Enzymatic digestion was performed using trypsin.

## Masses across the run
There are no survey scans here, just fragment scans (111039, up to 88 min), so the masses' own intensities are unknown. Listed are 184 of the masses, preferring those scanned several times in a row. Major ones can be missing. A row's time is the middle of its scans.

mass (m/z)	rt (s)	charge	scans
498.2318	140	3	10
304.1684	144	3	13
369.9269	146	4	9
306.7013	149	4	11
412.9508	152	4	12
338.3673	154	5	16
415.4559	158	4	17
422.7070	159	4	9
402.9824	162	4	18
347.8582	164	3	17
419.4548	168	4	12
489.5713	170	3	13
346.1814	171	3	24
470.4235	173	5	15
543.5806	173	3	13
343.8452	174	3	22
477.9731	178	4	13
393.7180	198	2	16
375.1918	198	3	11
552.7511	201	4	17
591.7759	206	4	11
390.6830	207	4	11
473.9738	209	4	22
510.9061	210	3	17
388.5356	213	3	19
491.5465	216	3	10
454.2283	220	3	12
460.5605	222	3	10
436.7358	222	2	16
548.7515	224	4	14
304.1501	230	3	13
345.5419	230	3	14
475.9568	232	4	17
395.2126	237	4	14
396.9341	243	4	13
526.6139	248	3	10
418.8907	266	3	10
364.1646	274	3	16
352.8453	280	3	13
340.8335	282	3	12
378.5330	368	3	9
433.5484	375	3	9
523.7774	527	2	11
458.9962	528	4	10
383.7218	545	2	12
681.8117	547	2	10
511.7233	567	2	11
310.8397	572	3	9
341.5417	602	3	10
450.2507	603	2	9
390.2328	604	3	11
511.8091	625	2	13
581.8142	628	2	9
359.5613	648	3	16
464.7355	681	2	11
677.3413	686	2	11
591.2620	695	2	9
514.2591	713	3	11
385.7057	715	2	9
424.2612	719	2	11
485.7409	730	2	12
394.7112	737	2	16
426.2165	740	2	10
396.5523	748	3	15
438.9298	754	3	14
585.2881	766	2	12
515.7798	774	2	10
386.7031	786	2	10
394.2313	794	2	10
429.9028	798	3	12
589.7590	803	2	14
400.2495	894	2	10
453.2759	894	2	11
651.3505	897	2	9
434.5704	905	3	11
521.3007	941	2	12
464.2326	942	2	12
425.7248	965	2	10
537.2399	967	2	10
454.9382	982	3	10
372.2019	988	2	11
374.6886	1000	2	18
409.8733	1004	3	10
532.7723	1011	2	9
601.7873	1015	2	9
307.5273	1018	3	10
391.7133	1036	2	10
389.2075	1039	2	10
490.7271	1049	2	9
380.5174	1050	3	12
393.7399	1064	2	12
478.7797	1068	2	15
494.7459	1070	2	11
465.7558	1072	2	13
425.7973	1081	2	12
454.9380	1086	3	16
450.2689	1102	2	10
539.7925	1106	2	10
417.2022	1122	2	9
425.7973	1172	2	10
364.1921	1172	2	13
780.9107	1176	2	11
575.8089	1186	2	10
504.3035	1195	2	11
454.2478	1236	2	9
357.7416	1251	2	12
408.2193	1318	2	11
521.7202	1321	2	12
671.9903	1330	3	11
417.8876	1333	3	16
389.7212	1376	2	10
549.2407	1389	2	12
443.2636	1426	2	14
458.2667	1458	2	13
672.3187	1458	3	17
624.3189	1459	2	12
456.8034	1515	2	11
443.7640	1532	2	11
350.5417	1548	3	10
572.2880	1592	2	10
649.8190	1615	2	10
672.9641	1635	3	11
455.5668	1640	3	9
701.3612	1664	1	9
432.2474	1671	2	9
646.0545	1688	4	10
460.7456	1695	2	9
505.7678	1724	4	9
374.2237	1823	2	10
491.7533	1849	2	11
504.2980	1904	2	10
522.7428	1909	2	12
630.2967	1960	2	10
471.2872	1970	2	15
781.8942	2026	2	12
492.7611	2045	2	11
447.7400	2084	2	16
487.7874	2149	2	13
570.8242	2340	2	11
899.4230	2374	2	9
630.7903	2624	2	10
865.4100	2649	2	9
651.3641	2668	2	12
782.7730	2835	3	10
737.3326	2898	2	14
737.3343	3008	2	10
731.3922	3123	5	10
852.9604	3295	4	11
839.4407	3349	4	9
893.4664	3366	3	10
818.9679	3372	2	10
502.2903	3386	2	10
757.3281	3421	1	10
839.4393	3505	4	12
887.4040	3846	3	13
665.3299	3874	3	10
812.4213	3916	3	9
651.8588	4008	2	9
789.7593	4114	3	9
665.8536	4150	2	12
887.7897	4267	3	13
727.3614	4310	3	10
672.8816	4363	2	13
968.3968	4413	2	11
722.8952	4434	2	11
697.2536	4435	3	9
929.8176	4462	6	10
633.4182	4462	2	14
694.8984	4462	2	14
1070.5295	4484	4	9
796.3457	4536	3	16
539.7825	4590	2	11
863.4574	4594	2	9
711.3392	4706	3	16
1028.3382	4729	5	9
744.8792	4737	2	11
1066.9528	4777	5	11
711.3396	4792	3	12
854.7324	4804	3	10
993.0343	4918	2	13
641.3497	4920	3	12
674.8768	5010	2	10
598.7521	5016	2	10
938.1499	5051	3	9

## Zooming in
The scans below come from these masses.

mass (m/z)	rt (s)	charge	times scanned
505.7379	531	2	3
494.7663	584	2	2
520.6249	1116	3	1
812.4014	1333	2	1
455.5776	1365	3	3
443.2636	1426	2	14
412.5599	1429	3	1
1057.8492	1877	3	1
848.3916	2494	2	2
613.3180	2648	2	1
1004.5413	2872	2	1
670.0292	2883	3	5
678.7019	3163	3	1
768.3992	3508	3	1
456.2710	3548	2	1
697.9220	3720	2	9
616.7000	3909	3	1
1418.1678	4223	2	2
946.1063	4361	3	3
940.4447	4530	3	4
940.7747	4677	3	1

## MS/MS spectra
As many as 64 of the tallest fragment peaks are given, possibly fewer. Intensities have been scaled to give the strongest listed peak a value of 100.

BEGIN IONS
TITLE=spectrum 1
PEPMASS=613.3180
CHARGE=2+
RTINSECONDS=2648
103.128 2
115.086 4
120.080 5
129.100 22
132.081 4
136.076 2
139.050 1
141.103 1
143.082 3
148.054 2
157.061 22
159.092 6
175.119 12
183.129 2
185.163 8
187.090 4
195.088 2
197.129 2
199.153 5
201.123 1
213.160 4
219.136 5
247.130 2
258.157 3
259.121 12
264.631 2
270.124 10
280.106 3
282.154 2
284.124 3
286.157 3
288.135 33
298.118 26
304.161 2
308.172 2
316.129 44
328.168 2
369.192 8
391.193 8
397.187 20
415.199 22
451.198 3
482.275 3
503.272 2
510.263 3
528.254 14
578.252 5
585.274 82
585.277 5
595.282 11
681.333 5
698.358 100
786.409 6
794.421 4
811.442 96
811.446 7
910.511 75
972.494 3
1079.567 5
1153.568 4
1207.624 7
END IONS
Identified fragments: 159.092 -> immonium W; 175.119 -> y1; 185.163 -> VI-28 internal; 195.088 -> GH internal; 213.160 -> VI internal; 286.157 -> WV internal; 288.135 -> a2; 298.118 -> b2-18; 304.161 -> y2; 308.172 -> LGH internal; 316.129 -> b2; 391.193 -> y3; 397.187 -> b3-18; 415.199 -> b3; 528.254 -> y4; 585.274 -> y5; 681.333 -> y6-17; 698.358 -> y6; 794.421 -> y7-17; 811.442 -> y7; 910.511 -> y8; 1079.567 -> y9-17
Proposed sequence: EWVILGHSER (0.99)

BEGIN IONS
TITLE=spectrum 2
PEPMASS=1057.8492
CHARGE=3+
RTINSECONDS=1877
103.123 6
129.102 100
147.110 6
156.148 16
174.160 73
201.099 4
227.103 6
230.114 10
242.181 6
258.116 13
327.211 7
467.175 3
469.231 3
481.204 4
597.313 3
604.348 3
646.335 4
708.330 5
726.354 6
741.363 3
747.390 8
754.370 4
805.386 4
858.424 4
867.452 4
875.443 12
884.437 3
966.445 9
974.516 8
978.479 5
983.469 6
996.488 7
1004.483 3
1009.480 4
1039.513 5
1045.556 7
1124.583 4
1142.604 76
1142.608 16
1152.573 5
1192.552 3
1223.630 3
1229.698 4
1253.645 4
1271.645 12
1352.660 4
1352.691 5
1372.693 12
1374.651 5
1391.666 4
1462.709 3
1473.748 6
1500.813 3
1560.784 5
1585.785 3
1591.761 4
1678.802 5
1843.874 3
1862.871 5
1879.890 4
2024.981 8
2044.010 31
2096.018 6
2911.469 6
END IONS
Identified fragments: 129.102 -> y1-18; 147.110 -> y1; 230.114 -> a2; 467.175 -> b4-17; 469.231 -> EPEL internal; 646.335 -> y5; 708.330 -> b6-18; 747.390 -> y6; 805.386 -> b14^2+; 858.424 -> y7-17; 875.443 -> y7; 966.445 -> b8-17; 974.516 -> y8; 983.469 -> b8; 1045.556 -> y9; 1124.583 -> y10-18; 1142.604 -> y10; 1192.552 -> b10-17; 1253.645 -> y11-18; 1271.645 -> y11; 1372.693 -> y12; 1391.666 -> b12-18; 1462.709 -> b13-18; 1473.748 -> y13; 1560.784 -> y14; 1591.761 -> b14-18; 1678.802 -> b15-18
Proposed sequence: QEPELEKEPETVAESTTEPAVQTEQLEK with an M+2 precursor (0.90)

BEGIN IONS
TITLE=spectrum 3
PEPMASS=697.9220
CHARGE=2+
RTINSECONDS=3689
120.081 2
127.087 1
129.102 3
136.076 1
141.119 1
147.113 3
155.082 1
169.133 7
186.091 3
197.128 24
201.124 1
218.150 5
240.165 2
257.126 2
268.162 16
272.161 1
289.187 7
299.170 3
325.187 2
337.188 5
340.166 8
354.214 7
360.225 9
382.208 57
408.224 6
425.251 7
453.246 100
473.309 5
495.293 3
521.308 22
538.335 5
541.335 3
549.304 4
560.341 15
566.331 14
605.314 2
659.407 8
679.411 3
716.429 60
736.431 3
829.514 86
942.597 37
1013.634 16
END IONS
Identified fragments: -
Proposed sequence: no peptide assigned

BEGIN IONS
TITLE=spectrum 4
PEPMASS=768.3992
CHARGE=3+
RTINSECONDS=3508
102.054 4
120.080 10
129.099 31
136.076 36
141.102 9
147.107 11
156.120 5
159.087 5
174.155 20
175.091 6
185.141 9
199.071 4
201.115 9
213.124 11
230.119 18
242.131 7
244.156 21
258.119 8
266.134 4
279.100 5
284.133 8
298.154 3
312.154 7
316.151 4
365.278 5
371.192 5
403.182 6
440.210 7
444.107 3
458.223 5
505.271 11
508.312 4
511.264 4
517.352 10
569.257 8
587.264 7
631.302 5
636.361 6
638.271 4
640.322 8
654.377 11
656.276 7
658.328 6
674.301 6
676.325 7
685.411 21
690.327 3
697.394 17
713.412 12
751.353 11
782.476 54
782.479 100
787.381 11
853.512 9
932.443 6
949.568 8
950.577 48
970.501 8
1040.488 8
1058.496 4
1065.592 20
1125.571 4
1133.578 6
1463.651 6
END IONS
Identified fragments: 102.054 -> a1; 136.076 -> immonium Y; 199.071 -> b2-18; 312.154 -> b3-18; 316.151 -> SID internal; 371.192 -> LQE internal; 403.182 -> SSID internal; 440.210 -> b4-18; 458.223 -> b4; 508.312 -> PPLSL internal; 569.257 -> b5-18; 587.264 -> b5; 674.301 -> b6; 782.476 -> y7; 787.381 -> b7; 853.512 -> y8; 932.443 -> b8-18; 1065.592 -> y10
Proposed sequence: ESLQESLYSSIDPAPPLSLQK with an M+1 precursor (0.90)

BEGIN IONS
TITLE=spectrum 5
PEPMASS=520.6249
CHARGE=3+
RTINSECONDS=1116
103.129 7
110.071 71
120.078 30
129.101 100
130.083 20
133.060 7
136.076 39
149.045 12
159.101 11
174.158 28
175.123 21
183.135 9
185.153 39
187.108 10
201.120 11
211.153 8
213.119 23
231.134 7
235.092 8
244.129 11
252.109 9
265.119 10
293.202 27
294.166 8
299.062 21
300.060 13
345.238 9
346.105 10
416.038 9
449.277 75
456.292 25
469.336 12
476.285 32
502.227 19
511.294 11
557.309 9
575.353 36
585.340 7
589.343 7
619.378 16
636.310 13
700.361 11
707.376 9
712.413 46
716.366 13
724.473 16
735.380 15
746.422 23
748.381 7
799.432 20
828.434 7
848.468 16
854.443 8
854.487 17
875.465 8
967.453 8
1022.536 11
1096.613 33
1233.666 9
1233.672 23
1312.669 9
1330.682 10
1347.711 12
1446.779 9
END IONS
Identified fragments: 110.071 -> immonium H; 476.285 -> y4; 511.294 -> y9-18^2+; 575.353 -> y5; 636.310 -> b6; 712.413 -> y6; 735.380 -> b7; 848.468 -> b8; 1096.613 -> y10; 1233.672 -> y11; 1330.682 -> y12-17; 1347.711 -> y12; 1446.779 -> y13
Proposed sequence: IVNHGDVLHVSTLR (0.99)

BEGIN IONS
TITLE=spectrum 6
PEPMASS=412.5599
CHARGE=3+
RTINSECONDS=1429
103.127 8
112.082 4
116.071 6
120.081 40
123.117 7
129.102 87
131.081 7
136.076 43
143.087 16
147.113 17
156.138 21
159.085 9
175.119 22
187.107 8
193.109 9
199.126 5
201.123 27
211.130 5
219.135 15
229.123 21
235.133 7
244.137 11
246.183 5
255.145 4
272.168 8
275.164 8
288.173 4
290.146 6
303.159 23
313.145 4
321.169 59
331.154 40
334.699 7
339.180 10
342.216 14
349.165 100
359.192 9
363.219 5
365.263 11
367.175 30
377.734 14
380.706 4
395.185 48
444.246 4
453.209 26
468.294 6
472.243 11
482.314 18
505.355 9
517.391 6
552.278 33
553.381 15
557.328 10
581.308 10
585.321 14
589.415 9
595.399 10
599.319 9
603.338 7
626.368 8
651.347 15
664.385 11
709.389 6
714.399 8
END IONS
Identified fragments: 136.076 -> immonium Y; 175.119 -> y1; 290.146 -> y2; 444.246 -> a4; 453.209 -> y3; 472.243 -> b4; 552.278 -> y4; 557.328 -> a5; 585.321 -> b5; 651.347 -> y5
Proposed sequence: KDDILVVYDR (0.99)

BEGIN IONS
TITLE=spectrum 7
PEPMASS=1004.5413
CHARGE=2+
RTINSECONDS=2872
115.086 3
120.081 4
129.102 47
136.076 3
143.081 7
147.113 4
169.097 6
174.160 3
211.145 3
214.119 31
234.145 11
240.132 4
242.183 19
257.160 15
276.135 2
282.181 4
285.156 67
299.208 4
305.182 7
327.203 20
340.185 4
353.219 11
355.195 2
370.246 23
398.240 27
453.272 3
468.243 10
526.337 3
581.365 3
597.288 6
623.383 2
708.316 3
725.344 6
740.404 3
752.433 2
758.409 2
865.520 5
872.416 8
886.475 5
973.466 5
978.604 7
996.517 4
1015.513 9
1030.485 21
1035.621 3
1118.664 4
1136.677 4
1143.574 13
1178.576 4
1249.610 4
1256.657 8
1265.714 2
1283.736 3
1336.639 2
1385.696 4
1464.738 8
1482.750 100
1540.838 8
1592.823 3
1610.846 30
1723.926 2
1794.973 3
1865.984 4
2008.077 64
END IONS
Identified fragments: 115.086 -> a2; 120.081 -> immonium F; 129.102 -> y1-18; 136.076 -> immonium Y; 143.081 -> b2; 147.113 -> y1; 214.119 -> b3; 234.145 -> y2; 257.160 -> a4; 276.135 -> FQ internal; 285.156 -> b4; 305.182 -> y3; 327.203 -> AAAL internal; 340.185 -> PEL internal; 355.195 -> KPE internal; 370.246 -> a5; 398.240 -> b5; 453.272 -> PELL internal; 468.243 -> y4; 526.337 -> b6; 597.288 -> y5; 623.383 -> b7; 708.316 -> y6-17; 725.344 -> y6; 752.433 -> b8; 865.520 -> b9; 872.416 -> y7; 973.466 -> y8; 978.604 -> b10; 1030.485 -> y9; 1035.621 -> b11; 1118.664 -> b12-18; 1136.677 -> b12; 1143.574 -> y10; 1256.657 -> y11; 1283.736 -> b13; 1385.696 -> y12; 1464.738 -> y13-18; 1482.750 -> y13; 1540.838 -> b15; 1592.823 -> y14-18; 1610.846 -> y14; 1723.926 -> y15; 1794.973 -> y16; 2008.077 -> parent
Proposed sequence: AAAALKPELLGTFQEYASK (0.99)

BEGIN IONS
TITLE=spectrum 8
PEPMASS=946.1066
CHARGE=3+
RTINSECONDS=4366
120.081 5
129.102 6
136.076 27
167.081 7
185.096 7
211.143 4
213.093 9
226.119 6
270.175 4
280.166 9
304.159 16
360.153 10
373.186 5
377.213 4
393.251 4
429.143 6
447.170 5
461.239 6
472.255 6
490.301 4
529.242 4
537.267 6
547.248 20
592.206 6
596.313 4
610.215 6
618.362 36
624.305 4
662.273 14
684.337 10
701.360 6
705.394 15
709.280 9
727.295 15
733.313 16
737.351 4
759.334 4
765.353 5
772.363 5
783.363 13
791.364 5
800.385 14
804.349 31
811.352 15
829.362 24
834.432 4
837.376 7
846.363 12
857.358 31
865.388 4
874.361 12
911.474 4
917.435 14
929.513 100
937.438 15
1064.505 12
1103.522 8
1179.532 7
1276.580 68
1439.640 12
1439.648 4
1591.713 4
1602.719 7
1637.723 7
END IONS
Identified fragments: 120.081 -> immonium F; 136.076 -> immonium Y; 304.159 -> y2; 360.153 -> PDF internal; 461.239 -> TYVP internal; 529.242 -> y4-18; 547.248 -> y4; 610.215 -> b5-18; 624.305 -> PSIYY internal; 662.273 -> y5; 709.280 -> b6-18; 727.295 -> b6; 733.313 -> y6; 804.349 -> y7; 917.435 -> y8; 937.438 -> b8; 1064.505 -> y9; 1103.522 -> b10-18; 1179.532 -> y10; 1276.580 -> y11; 1439.640 -> y12; 1602.719 -> y13
Proposed sequence: EM(ox)STYVPLPSIYYPDFIAAN(deam)QDER (0.99)

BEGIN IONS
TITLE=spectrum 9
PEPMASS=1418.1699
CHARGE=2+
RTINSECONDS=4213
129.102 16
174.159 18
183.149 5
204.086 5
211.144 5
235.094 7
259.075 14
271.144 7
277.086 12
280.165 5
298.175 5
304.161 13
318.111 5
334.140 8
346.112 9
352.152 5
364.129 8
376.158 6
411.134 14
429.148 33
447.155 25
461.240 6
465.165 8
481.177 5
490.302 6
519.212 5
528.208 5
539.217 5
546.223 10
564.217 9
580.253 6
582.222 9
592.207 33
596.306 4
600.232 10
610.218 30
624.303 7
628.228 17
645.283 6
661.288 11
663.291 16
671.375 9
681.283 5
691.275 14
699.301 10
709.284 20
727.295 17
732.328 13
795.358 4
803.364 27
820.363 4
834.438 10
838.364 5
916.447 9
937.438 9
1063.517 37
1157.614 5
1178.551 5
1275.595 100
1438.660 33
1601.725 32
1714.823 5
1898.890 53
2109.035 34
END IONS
Against scan 8, this peptide measures about 0.97 Da lighter. Shared peaks include scan 8's b6, b8 and y2. Shifted by that mass: scan 8's y5 to 661.288, y6 to 732.328, y7 to 803.364, y8 to 916.447, y9 to 1063.517.
Identified fragments: 183.149 -> PL-28 internal; 211.144 -> PL internal; 259.075 -> b2-18; 277.086 -> b2; 280.165 -> LPS-18 internal; 298.175 -> LPS internal; 304.161 -> y2; 334.140 -> STY-18 internal; 352.152 -> STY internal; 447.155 -> b4-18; 461.240 -> TYVP internal; 465.165 -> b4; 539.217 -> YYPD internal; 600.232 -> a5; 610.218 -> b5-18; 624.303 -> PSIYY internal; 628.228 -> b5; 661.288 -> y5; 671.375 -> PLPSIY internal; 699.301 -> a6; 709.284 -> b6-18; 727.295 -> b6; 732.328 -> y6; 803.364 -> y7; 916.447 -> y8; 937.438 -> b8; 1063.517 -> y9; 1178.551 -> y10; 1275.595 -> y11; 1438.660 -> y12; 1601.725 -> y13; 1898.890 -> y16; 2109.035 -> y18
Proposed sequence: EM(ox)STYVPLPSIYYPDFIAANQDER (0.99)

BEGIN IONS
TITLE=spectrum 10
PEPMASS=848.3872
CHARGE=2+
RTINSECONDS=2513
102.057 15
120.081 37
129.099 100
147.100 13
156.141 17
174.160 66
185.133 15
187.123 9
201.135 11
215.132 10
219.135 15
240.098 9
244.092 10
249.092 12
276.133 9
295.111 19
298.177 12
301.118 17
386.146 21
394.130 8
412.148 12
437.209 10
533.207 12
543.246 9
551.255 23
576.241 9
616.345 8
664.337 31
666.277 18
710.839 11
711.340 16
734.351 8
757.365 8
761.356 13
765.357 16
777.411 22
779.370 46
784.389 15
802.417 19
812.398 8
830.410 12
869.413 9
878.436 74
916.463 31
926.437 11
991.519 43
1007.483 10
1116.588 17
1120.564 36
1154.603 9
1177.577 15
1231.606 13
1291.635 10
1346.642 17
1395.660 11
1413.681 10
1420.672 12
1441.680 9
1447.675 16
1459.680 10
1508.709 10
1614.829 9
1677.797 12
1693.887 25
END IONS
Identified fragments: 102.057 -> immonium E; 249.092 -> b2; 616.345 -> y5; 802.417 -> y6; 916.463 -> y7; 1116.588 -> y9; 1231.606 -> y10; 1346.642 -> y11; 1447.675 -> y12
Proposed sequence: M(ox)TTDDSINWQELAR (0.90)

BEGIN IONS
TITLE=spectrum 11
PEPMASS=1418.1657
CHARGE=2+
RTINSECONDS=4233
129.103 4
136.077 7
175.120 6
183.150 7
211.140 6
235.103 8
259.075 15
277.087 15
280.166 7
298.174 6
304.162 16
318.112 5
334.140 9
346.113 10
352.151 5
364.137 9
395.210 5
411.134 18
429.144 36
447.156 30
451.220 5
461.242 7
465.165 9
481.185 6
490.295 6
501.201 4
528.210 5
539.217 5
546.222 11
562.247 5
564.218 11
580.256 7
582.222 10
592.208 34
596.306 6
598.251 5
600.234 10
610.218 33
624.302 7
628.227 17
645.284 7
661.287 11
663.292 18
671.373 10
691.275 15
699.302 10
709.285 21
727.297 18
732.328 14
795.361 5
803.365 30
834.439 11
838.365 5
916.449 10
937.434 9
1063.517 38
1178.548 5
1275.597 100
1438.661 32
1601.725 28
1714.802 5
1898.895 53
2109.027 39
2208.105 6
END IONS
The same precursor as scan 9 and at about the same time. The peaks in common include scan 9's y8, y9, y10, y11, y12, y13, y16 and y18.
Identified fragments: 136.077 -> immonium Y; 175.120 -> y1; 259.075 -> b2-18; 277.087 -> b2; 280.166 -> LPS-18 internal; 298.174 -> LPS internal; 304.162 -> y2; 334.140 -> STY-18 internal; 352.151 -> STY internal; 447.156 -> b4-18; 451.220 -> STYV internal; 461.242 -> TYVP internal; 465.165 -> b4; 539.217 -> YYPD internal; 600.234 -> a5; 610.218 -> b5-18; 624.302 -> PSIYY internal; 628.227 -> b5; 661.287 -> y5; 671.373 -> PLPSIY internal; 699.302 -> a6; 709.285 -> b6-18; 727.297 -> b6; 732.328 -> y6; 803.365 -> y7; 916.449 -> y8; 937.434 -> b8; 1063.517 -> y9; 1178.548 -> y10; 1275.597 -> y11; 1438.661 -> y12; 1601.725 -> y13; 1714.802 -> y14; 1898.895 -> y16; 2109.027 -> y18; 2208.105 -> y19
Proposed sequence: EM(ox)STYVPLPSIYYPDFIAANQDER (0.99)

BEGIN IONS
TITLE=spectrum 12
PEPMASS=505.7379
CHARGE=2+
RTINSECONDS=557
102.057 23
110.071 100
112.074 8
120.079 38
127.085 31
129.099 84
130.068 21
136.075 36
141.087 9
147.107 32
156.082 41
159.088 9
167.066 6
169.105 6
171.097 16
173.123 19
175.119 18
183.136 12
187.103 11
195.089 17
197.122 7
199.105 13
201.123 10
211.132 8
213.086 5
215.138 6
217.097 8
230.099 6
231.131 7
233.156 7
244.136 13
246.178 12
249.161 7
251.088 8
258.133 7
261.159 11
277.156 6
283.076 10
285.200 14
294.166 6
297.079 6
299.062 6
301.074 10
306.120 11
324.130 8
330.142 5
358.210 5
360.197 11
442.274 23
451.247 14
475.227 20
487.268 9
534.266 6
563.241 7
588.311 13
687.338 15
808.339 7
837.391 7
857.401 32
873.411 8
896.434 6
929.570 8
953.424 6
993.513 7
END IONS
Identified fragments: 110.071 -> immonium H; 120.079 -> immonium F; 195.089 -> b2; 230.099 -> y4-18^2+; 306.120 -> b3-18; 324.130 -> b3; 330.142 -> y3; 358.210 -> PLF internal; 534.266 -> b5; 687.338 -> y6; 837.391 -> b8-18; 873.411 -> y8
Proposed sequence: HGEPLFSSH (0.65)

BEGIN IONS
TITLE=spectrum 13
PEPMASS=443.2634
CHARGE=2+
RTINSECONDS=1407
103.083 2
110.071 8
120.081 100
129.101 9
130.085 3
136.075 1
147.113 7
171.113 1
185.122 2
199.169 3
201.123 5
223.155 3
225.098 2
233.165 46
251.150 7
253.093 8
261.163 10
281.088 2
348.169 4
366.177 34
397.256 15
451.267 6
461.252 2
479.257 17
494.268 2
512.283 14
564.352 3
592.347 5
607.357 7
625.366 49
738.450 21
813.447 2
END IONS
Identified fragments: 110.071 -> immonium H; 120.081 -> immonium F; 129.101 -> y1-18; 130.085 -> y1-17; 147.113 -> y1; 223.155 -> HI-28 internal; 225.098 -> DH-28 internal; 233.165 -> a2; 251.150 -> HI internal; 253.093 -> DH internal; 366.177 -> IDH internal; 397.256 -> y3; 479.257 -> LIDH internal; 494.268 -> y4-18; 512.283 -> y4; 607.357 -> y5-18; 625.366 -> y5; 738.450 -> y6
Proposed sequence: FLIDHIK (0.90)

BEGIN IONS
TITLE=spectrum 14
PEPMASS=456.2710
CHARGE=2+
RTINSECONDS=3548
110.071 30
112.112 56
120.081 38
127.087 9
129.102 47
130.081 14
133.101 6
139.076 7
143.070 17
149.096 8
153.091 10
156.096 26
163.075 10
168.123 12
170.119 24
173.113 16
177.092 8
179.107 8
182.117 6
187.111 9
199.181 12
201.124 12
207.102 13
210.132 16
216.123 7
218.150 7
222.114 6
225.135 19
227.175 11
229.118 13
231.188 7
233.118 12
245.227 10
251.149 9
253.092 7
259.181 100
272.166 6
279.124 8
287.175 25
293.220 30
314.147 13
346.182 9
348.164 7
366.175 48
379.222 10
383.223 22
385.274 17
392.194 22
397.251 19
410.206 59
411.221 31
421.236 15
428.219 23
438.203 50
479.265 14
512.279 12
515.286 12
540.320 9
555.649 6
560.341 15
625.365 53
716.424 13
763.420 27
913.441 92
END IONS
Identified fragments: 110.071 -> immonium H; 120.081 -> immonium F; 129.102 -> y1-18; 259.181 -> a2; 287.175 -> b2; 366.175 -> IDH internal; 383.223 -> b6^2+; 397.251 -> y3; 512.279 -> y4; 515.286 -> b4; 625.365 -> y5
Proposed sequence: (+26)-FLIDHIK (0.15) or (+26)-FLLDHLK (0.15)
These differ only by I and L, which have the same mass.

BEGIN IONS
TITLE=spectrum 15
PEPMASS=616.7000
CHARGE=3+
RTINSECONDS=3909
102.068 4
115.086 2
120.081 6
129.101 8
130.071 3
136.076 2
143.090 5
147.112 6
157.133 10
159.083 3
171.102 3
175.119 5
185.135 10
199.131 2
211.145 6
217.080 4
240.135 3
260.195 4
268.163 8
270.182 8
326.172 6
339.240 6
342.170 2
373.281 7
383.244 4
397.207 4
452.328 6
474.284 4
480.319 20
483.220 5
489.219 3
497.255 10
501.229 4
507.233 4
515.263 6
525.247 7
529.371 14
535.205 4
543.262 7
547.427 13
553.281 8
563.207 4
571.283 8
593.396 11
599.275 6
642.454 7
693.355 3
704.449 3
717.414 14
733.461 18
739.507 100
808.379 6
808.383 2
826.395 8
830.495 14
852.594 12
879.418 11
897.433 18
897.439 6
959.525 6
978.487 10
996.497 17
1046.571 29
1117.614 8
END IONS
Identified fragments: 129.101 -> y1-18; 147.112 -> y1; 211.145 -> PL internal; 240.135 -> b2-18; 260.195 -> y2; 268.163 -> PIG internal; 270.182 -> IGV internal; 326.172 -> PLD internal; 373.281 -> y3; 397.207 -> PLDA internal; 480.319 -> PIGVL internal; 483.220 -> b4-18; 501.229 -> b4; 529.371 -> y5; 642.454 -> y6; 693.355 -> b6-18; 739.507 -> y7; 808.383 -> b7-18; 826.395 -> b7; 852.594 -> y8; 879.418 -> b8-18; 897.433 -> b8; 978.487 -> b9-18; 996.497 -> b9
Proposed sequence: EKNEPLDAVIPIGVLIK (0.99)

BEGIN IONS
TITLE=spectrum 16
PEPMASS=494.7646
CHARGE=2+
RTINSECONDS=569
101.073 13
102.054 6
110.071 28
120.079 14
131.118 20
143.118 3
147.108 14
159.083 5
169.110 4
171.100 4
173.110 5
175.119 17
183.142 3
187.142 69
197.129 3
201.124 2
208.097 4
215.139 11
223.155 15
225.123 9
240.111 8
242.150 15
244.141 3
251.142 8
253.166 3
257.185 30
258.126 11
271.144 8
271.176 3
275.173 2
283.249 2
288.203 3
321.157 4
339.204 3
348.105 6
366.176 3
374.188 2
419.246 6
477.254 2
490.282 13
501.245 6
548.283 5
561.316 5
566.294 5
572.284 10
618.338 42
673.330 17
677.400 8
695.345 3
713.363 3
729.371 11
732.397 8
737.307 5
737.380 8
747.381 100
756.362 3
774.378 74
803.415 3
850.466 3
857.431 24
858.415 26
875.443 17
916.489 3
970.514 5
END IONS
Identified fragments: 102.054 -> immonium E; 175.119 -> y1; 225.123 -> b2-17; 242.150 -> b2; 271.176 -> y2-17; 288.203 -> y2; 419.246 -> y3; 490.282 -> y4; 561.316 -> y5; 618.338 -> y6; 729.371 -> y7-18; 747.381 -> y7; 857.431 -> y8-18; 858.415 -> y8-17; 875.443 -> y8
Proposed sequence: IQEGAAMIR (0.99)
Probably co-isolated: HIDVTFQK (2+), giving 275.173 -> y2; 366.176 -> b3; 566.294 -> b5; 713.363 -> b6; 737.380 -> y6; 850.466 -> y7

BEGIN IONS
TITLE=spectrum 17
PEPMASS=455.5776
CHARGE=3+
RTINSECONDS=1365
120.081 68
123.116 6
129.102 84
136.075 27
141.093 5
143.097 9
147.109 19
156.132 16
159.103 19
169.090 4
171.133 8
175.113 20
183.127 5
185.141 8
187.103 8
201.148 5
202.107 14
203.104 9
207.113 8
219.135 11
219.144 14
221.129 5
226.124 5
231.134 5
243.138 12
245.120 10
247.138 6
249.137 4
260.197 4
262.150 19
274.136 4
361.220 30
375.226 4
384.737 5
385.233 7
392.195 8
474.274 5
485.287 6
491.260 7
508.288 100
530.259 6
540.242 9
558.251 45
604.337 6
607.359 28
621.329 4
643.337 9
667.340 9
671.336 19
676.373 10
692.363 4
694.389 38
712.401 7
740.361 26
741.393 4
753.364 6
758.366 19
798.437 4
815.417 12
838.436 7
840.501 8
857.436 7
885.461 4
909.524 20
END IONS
Identified fragments: 120.081 -> immonium F; 262.150 -> y2; 361.220 -> y3; 491.260 -> y4-17; 508.288 -> y4; 530.259 -> a6; 540.242 -> b6-18; 558.251 -> b6; 607.359 -> y5; 643.337 -> a7; 671.336 -> b7; 676.373 -> y6-18; 694.389 -> y6; 740.361 -> b8-18; 758.366 -> b8; 857.436 -> b9
Proposed sequence: KGGEGEISVFVSR (0.99)

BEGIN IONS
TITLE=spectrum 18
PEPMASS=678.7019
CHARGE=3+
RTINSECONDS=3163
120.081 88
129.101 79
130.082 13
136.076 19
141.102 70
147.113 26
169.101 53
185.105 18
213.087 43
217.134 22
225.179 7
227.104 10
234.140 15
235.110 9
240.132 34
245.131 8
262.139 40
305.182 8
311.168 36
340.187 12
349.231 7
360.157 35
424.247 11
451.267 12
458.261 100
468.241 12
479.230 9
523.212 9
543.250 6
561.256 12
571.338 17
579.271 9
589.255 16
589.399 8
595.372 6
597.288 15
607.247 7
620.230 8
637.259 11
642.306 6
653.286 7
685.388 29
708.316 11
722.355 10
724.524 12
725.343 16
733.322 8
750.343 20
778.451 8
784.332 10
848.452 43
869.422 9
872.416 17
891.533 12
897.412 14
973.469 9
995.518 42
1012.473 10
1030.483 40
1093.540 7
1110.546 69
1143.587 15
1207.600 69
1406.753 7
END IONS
Compared with scan 7, the neutral mass is about 26.02 Da heavier. The peaks in common include scan 7's y3, y4, y5, y6, y7, y8, y9 and y10. Shifted by that mass: that scan's b3 to 240.132, b4 to 311.168, b5 to 424.247, b8 to 778.451, b9 to 891.533.
Identified fragments: 120.081 -> immonium F; 129.101 -> y1-18; 136.076 -> immonium Y; 141.102 -> a2; 147.113 -> y1; 240.132 -> b3; 305.182 -> y3; 311.168 -> b4; 340.187 -> PEL internal; 424.247 -> b5; 468.241 -> y4; 579.271 -> y5-18; 597.288 -> y5; 708.316 -> y6-17; 725.343 -> y6; 778.451 -> b8; 872.416 -> y7; 891.533 -> b9; 973.469 -> y8; 1012.473 -> y9-18; 1030.483 -> y9; 1143.587 -> y10
Proposed sequence: (+26)-AAAALKPELLGTFQEYASK (0.90)

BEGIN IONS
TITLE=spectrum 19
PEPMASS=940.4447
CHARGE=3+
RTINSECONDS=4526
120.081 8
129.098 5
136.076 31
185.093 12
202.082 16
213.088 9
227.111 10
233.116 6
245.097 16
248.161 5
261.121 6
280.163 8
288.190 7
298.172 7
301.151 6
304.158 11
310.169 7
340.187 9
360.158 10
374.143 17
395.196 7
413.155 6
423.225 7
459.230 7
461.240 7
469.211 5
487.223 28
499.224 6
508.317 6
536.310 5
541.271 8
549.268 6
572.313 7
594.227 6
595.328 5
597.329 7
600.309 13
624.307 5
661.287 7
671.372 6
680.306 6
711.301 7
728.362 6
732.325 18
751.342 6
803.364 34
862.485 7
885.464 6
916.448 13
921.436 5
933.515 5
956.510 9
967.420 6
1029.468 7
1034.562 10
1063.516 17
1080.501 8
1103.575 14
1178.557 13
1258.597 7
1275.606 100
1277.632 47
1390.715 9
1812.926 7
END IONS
Compared with scan 11, this peptide measures about 16.00 Da lighter. Shared peaks include that scan's y2, y5, y6, y7, y8, y9, y10 and y11. Moved by the same mass: that scan's b6 to 711.301, b8 to 921.436.
Identified fragments: 120.081 -> immonium F; 136.076 -> immonium Y; 304.158 -> y2; 360.158 -> PDF internal; 461.240 -> TYVP internal; 594.227 -> b5-18; 624.307 -> PSIYY internal; 661.287 -> y5; 671.372 -> PLPSIY internal; 711.301 -> b6; 732.325 -> y6; 803.364 -> y7; 916.448 -> y8; 921.436 -> b8; 1063.516 -> y9; 1178.557 -> y10; 1275.606 -> y11
Proposed sequence: EMSTYVPLPSIYYPDFIAANQDER (0.90)

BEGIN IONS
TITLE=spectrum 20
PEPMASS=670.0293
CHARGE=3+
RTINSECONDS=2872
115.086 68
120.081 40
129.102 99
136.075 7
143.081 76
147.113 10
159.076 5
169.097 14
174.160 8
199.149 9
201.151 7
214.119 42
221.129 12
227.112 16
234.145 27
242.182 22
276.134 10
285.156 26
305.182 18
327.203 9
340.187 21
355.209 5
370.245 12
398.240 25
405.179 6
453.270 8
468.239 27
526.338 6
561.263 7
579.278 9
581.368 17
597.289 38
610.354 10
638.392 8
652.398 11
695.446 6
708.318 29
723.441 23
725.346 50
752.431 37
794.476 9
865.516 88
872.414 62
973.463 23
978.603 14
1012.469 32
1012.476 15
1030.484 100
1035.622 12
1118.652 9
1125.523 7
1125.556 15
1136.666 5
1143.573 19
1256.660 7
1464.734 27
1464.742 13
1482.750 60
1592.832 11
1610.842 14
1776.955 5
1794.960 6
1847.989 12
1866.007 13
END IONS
The same neutral mass as scan 7, in a different charge state and at about the same time. The peaks in common include that scan's y7, y8, y9, y10, y11, y13, y14 and y16.
Identified fragments: 115.086 -> a2; 120.081 -> immonium F; 129.102 -> y1-18; 136.075 -> immonium Y; 143.081 -> b2; 147.113 -> y1; 159.076 -> GT internal; 214.119 -> b3; 234.145 -> y2; 276.134 -> FQ internal; 285.156 -> b4; 305.182 -> y3; 327.203 -> AAAL internal; 340.187 -> PEL internal; 370.245 -> a5; 398.240 -> b5; 405.179 -> FQE internal; 453.270 -> PELL internal; 526.338 -> b6; 579.278 -> y5-18; 597.289 -> y5; 708.318 -> y6-17; 725.346 -> y6; 752.431 -> b8; 865.516 -> b9; 872.414 -> y7; 973.463 -> y8; 978.603 -> b10; 1012.476 -> y9-18; 1030.484 -> y9; 1035.622 -> b11; 1118.652 -> b12-18; 1125.556 -> y10-18; 1136.666 -> b12; 1143.573 -> y10; 1256.660 -> y11; 1464.734 -> y13-18; 1482.750 -> y13; 1592.832 -> y14-18; 1610.842 -> y14; 1776.955 -> y16-18; 1794.960 -> y16; 1847.989 -> y17-18; 1866.007 -> y17
Proposed sequence: AAAALKPELLGTFQEYASK (0.99)

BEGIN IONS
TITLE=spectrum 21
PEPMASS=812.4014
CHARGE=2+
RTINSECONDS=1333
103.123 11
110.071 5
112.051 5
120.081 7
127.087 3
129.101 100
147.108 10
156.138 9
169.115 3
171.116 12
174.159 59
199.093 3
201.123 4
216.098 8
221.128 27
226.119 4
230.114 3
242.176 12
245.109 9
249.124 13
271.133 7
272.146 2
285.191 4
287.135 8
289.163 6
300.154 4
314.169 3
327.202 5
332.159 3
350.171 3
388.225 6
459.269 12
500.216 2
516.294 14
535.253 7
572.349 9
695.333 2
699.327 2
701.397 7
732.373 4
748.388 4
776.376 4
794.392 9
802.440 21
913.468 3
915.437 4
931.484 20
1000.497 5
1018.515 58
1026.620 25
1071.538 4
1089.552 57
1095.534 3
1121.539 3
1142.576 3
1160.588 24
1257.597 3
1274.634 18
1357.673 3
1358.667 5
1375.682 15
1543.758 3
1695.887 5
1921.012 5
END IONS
Identified fragments: 120.081 -> immonium F; 216.098 -> TN internal; 221.128 -> a2; 230.114 -> AAS internal; 249.124 -> b2; 287.135 -> TNA internal; 289.163 -> y2; 314.169 -> EIA internal; 332.159 -> b3-18; 350.171 -> b3; 388.225 -> y3; 459.269 -> y4; 535.253 -> b5; 572.349 -> y5; 701.397 -> y6; 802.440 -> y7; 913.468 -> y8-18; 931.484 -> y8; 1000.497 -> y9-18; 1018.515 -> y9; 1071.538 -> y10-18; 1089.552 -> y10; 1142.576 -> y11-18; 1160.588 -> y11; 1257.597 -> y12-17; 1274.634 -> y12; 1357.673 -> y13-18; 1358.667 -> y13-17; 1375.682 -> y13
Proposed sequence: TFTNAASETEIAVNR (0.99)

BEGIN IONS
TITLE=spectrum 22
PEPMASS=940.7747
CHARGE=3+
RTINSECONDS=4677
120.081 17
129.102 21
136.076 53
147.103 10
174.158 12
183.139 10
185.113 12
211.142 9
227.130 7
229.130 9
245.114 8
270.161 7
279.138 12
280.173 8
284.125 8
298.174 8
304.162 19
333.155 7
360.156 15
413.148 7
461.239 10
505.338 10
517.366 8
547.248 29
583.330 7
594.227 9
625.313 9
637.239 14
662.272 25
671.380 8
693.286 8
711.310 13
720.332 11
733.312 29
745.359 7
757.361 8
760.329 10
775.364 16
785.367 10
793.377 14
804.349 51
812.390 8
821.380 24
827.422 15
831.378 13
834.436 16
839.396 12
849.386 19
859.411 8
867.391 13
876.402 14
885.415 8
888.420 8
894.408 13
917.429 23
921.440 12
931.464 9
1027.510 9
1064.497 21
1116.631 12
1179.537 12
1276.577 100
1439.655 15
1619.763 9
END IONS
Against scan 19, the neutral mass is about 0.99 Da heavier. Shared peaks include that scan's b6, b8 and y2. Moved by the same mass: scan 19's y5 to 662.272, y6 to 733.312, y7 to 804.349, y8 to 917.429, y9 to 1064.497.
Identified fragments: 120.081 -> immonium F; 136.076 -> immonium Y; 298.174 -> LPS internal; 304.162 -> y2; 360.156 -> PDF internal; 461.239 -> TYVP internal; 547.248 -> y4; 594.227 -> b5-18; 662.272 -> y5; 671.380 -> PLPSIY internal; 693.286 -> b6-18; 711.310 -> b6; 720.332 -> y12^2+; 733.312 -> y6; 804.349 -> y7; 849.386 -> y14-18^2+; 917.429 -> y8; 921.440 -> b8; 1064.497 -> y9; 1179.537 -> y10; 1276.577 -> y11; 1439.655 -> y12
Proposed sequence: EMSTYVPLPSIYYPDFIAAN(deam)QDER (0.98)

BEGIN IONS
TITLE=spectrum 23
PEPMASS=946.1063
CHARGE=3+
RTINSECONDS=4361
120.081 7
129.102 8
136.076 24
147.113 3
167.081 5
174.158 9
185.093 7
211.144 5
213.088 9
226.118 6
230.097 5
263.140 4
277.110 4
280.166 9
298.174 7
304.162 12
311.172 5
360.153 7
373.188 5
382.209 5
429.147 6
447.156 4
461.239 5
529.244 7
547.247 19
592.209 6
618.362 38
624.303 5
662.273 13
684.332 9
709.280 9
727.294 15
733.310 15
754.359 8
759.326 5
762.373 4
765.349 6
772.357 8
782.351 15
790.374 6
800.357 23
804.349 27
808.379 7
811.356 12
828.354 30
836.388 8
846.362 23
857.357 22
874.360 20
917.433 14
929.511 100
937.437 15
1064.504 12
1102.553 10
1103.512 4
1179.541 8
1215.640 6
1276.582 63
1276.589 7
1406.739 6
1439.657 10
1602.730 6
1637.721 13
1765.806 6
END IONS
Same precursor as scan 8 and at about the same time. Shared peaks include that scan's y5, y6, y7, y8, y9, y10, y11 and y12.
Identified fragments: 120.081 -> immonium F; 136.076 -> immonium Y; 213.088 -> b2-64; 280.166 -> LPS-18 internal; 298.174 -> LPS internal; 304.162 -> y2; 360.153 -> PDF internal; 447.156 -> b4-18; 461.239 -> TYVP internal; 529.244 -> y4-18; 547.247 -> y4; 624.303 -> PSIYY internal; 662.273 -> y5; 709.280 -> b6-18; 727.294 -> b6; 733.310 -> y6; 804.349 -> y7; 917.433 -> y8; 937.437 -> b8; 1064.504 -> y9; 1103.512 -> b10-18; 1179.541 -> y10; 1276.582 -> y11; 1439.657 -> y12
Proposed sequence: EM(ox)STYVPLPSIYYPDFIAAN(deam)QDER (0.99)

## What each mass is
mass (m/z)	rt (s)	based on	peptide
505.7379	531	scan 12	HGEPLFSSH (uncertain)
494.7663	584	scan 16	IQEGAAMIR
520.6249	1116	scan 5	IVNHGDVLHVSTLR
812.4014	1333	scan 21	TFTNAASETEIAVNR
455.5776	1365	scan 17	KGGEGEISVFVSR
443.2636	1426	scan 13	FLIDHIK
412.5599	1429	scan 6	KDDILVVYDR
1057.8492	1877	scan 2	QEPELEKEPETVAESTTEPAVQTEQLEK with an M+2 precursor
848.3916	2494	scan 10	M(ox)TTDDSINWQELAR
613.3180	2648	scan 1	EWVILGHSER
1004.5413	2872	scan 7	AAAALKPELLGTFQEYASK
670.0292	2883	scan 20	AAAALKPELLGTFQEYASK
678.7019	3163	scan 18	(+26)-AAAALKPELLGTFQEYASK
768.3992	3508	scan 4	ESLQESLYSSIDPAPPLSLQK with an M+1 precursor
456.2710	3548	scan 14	(+26)-FLIDHIK (only a guess)
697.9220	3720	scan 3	unknown
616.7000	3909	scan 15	EKNEPLDAVIPIGVLIK
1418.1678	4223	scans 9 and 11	EM(ox)STYVPLPSIYYPDFIAANQDER
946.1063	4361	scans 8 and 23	EM(ox)STYVPLPSIYYPDFIAAN(deam)QDER
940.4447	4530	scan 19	EMSTYVPLPSIYYPDFIAANQDER
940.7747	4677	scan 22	EMSTYVPLPSIYYPDFIAAN(deam)QDER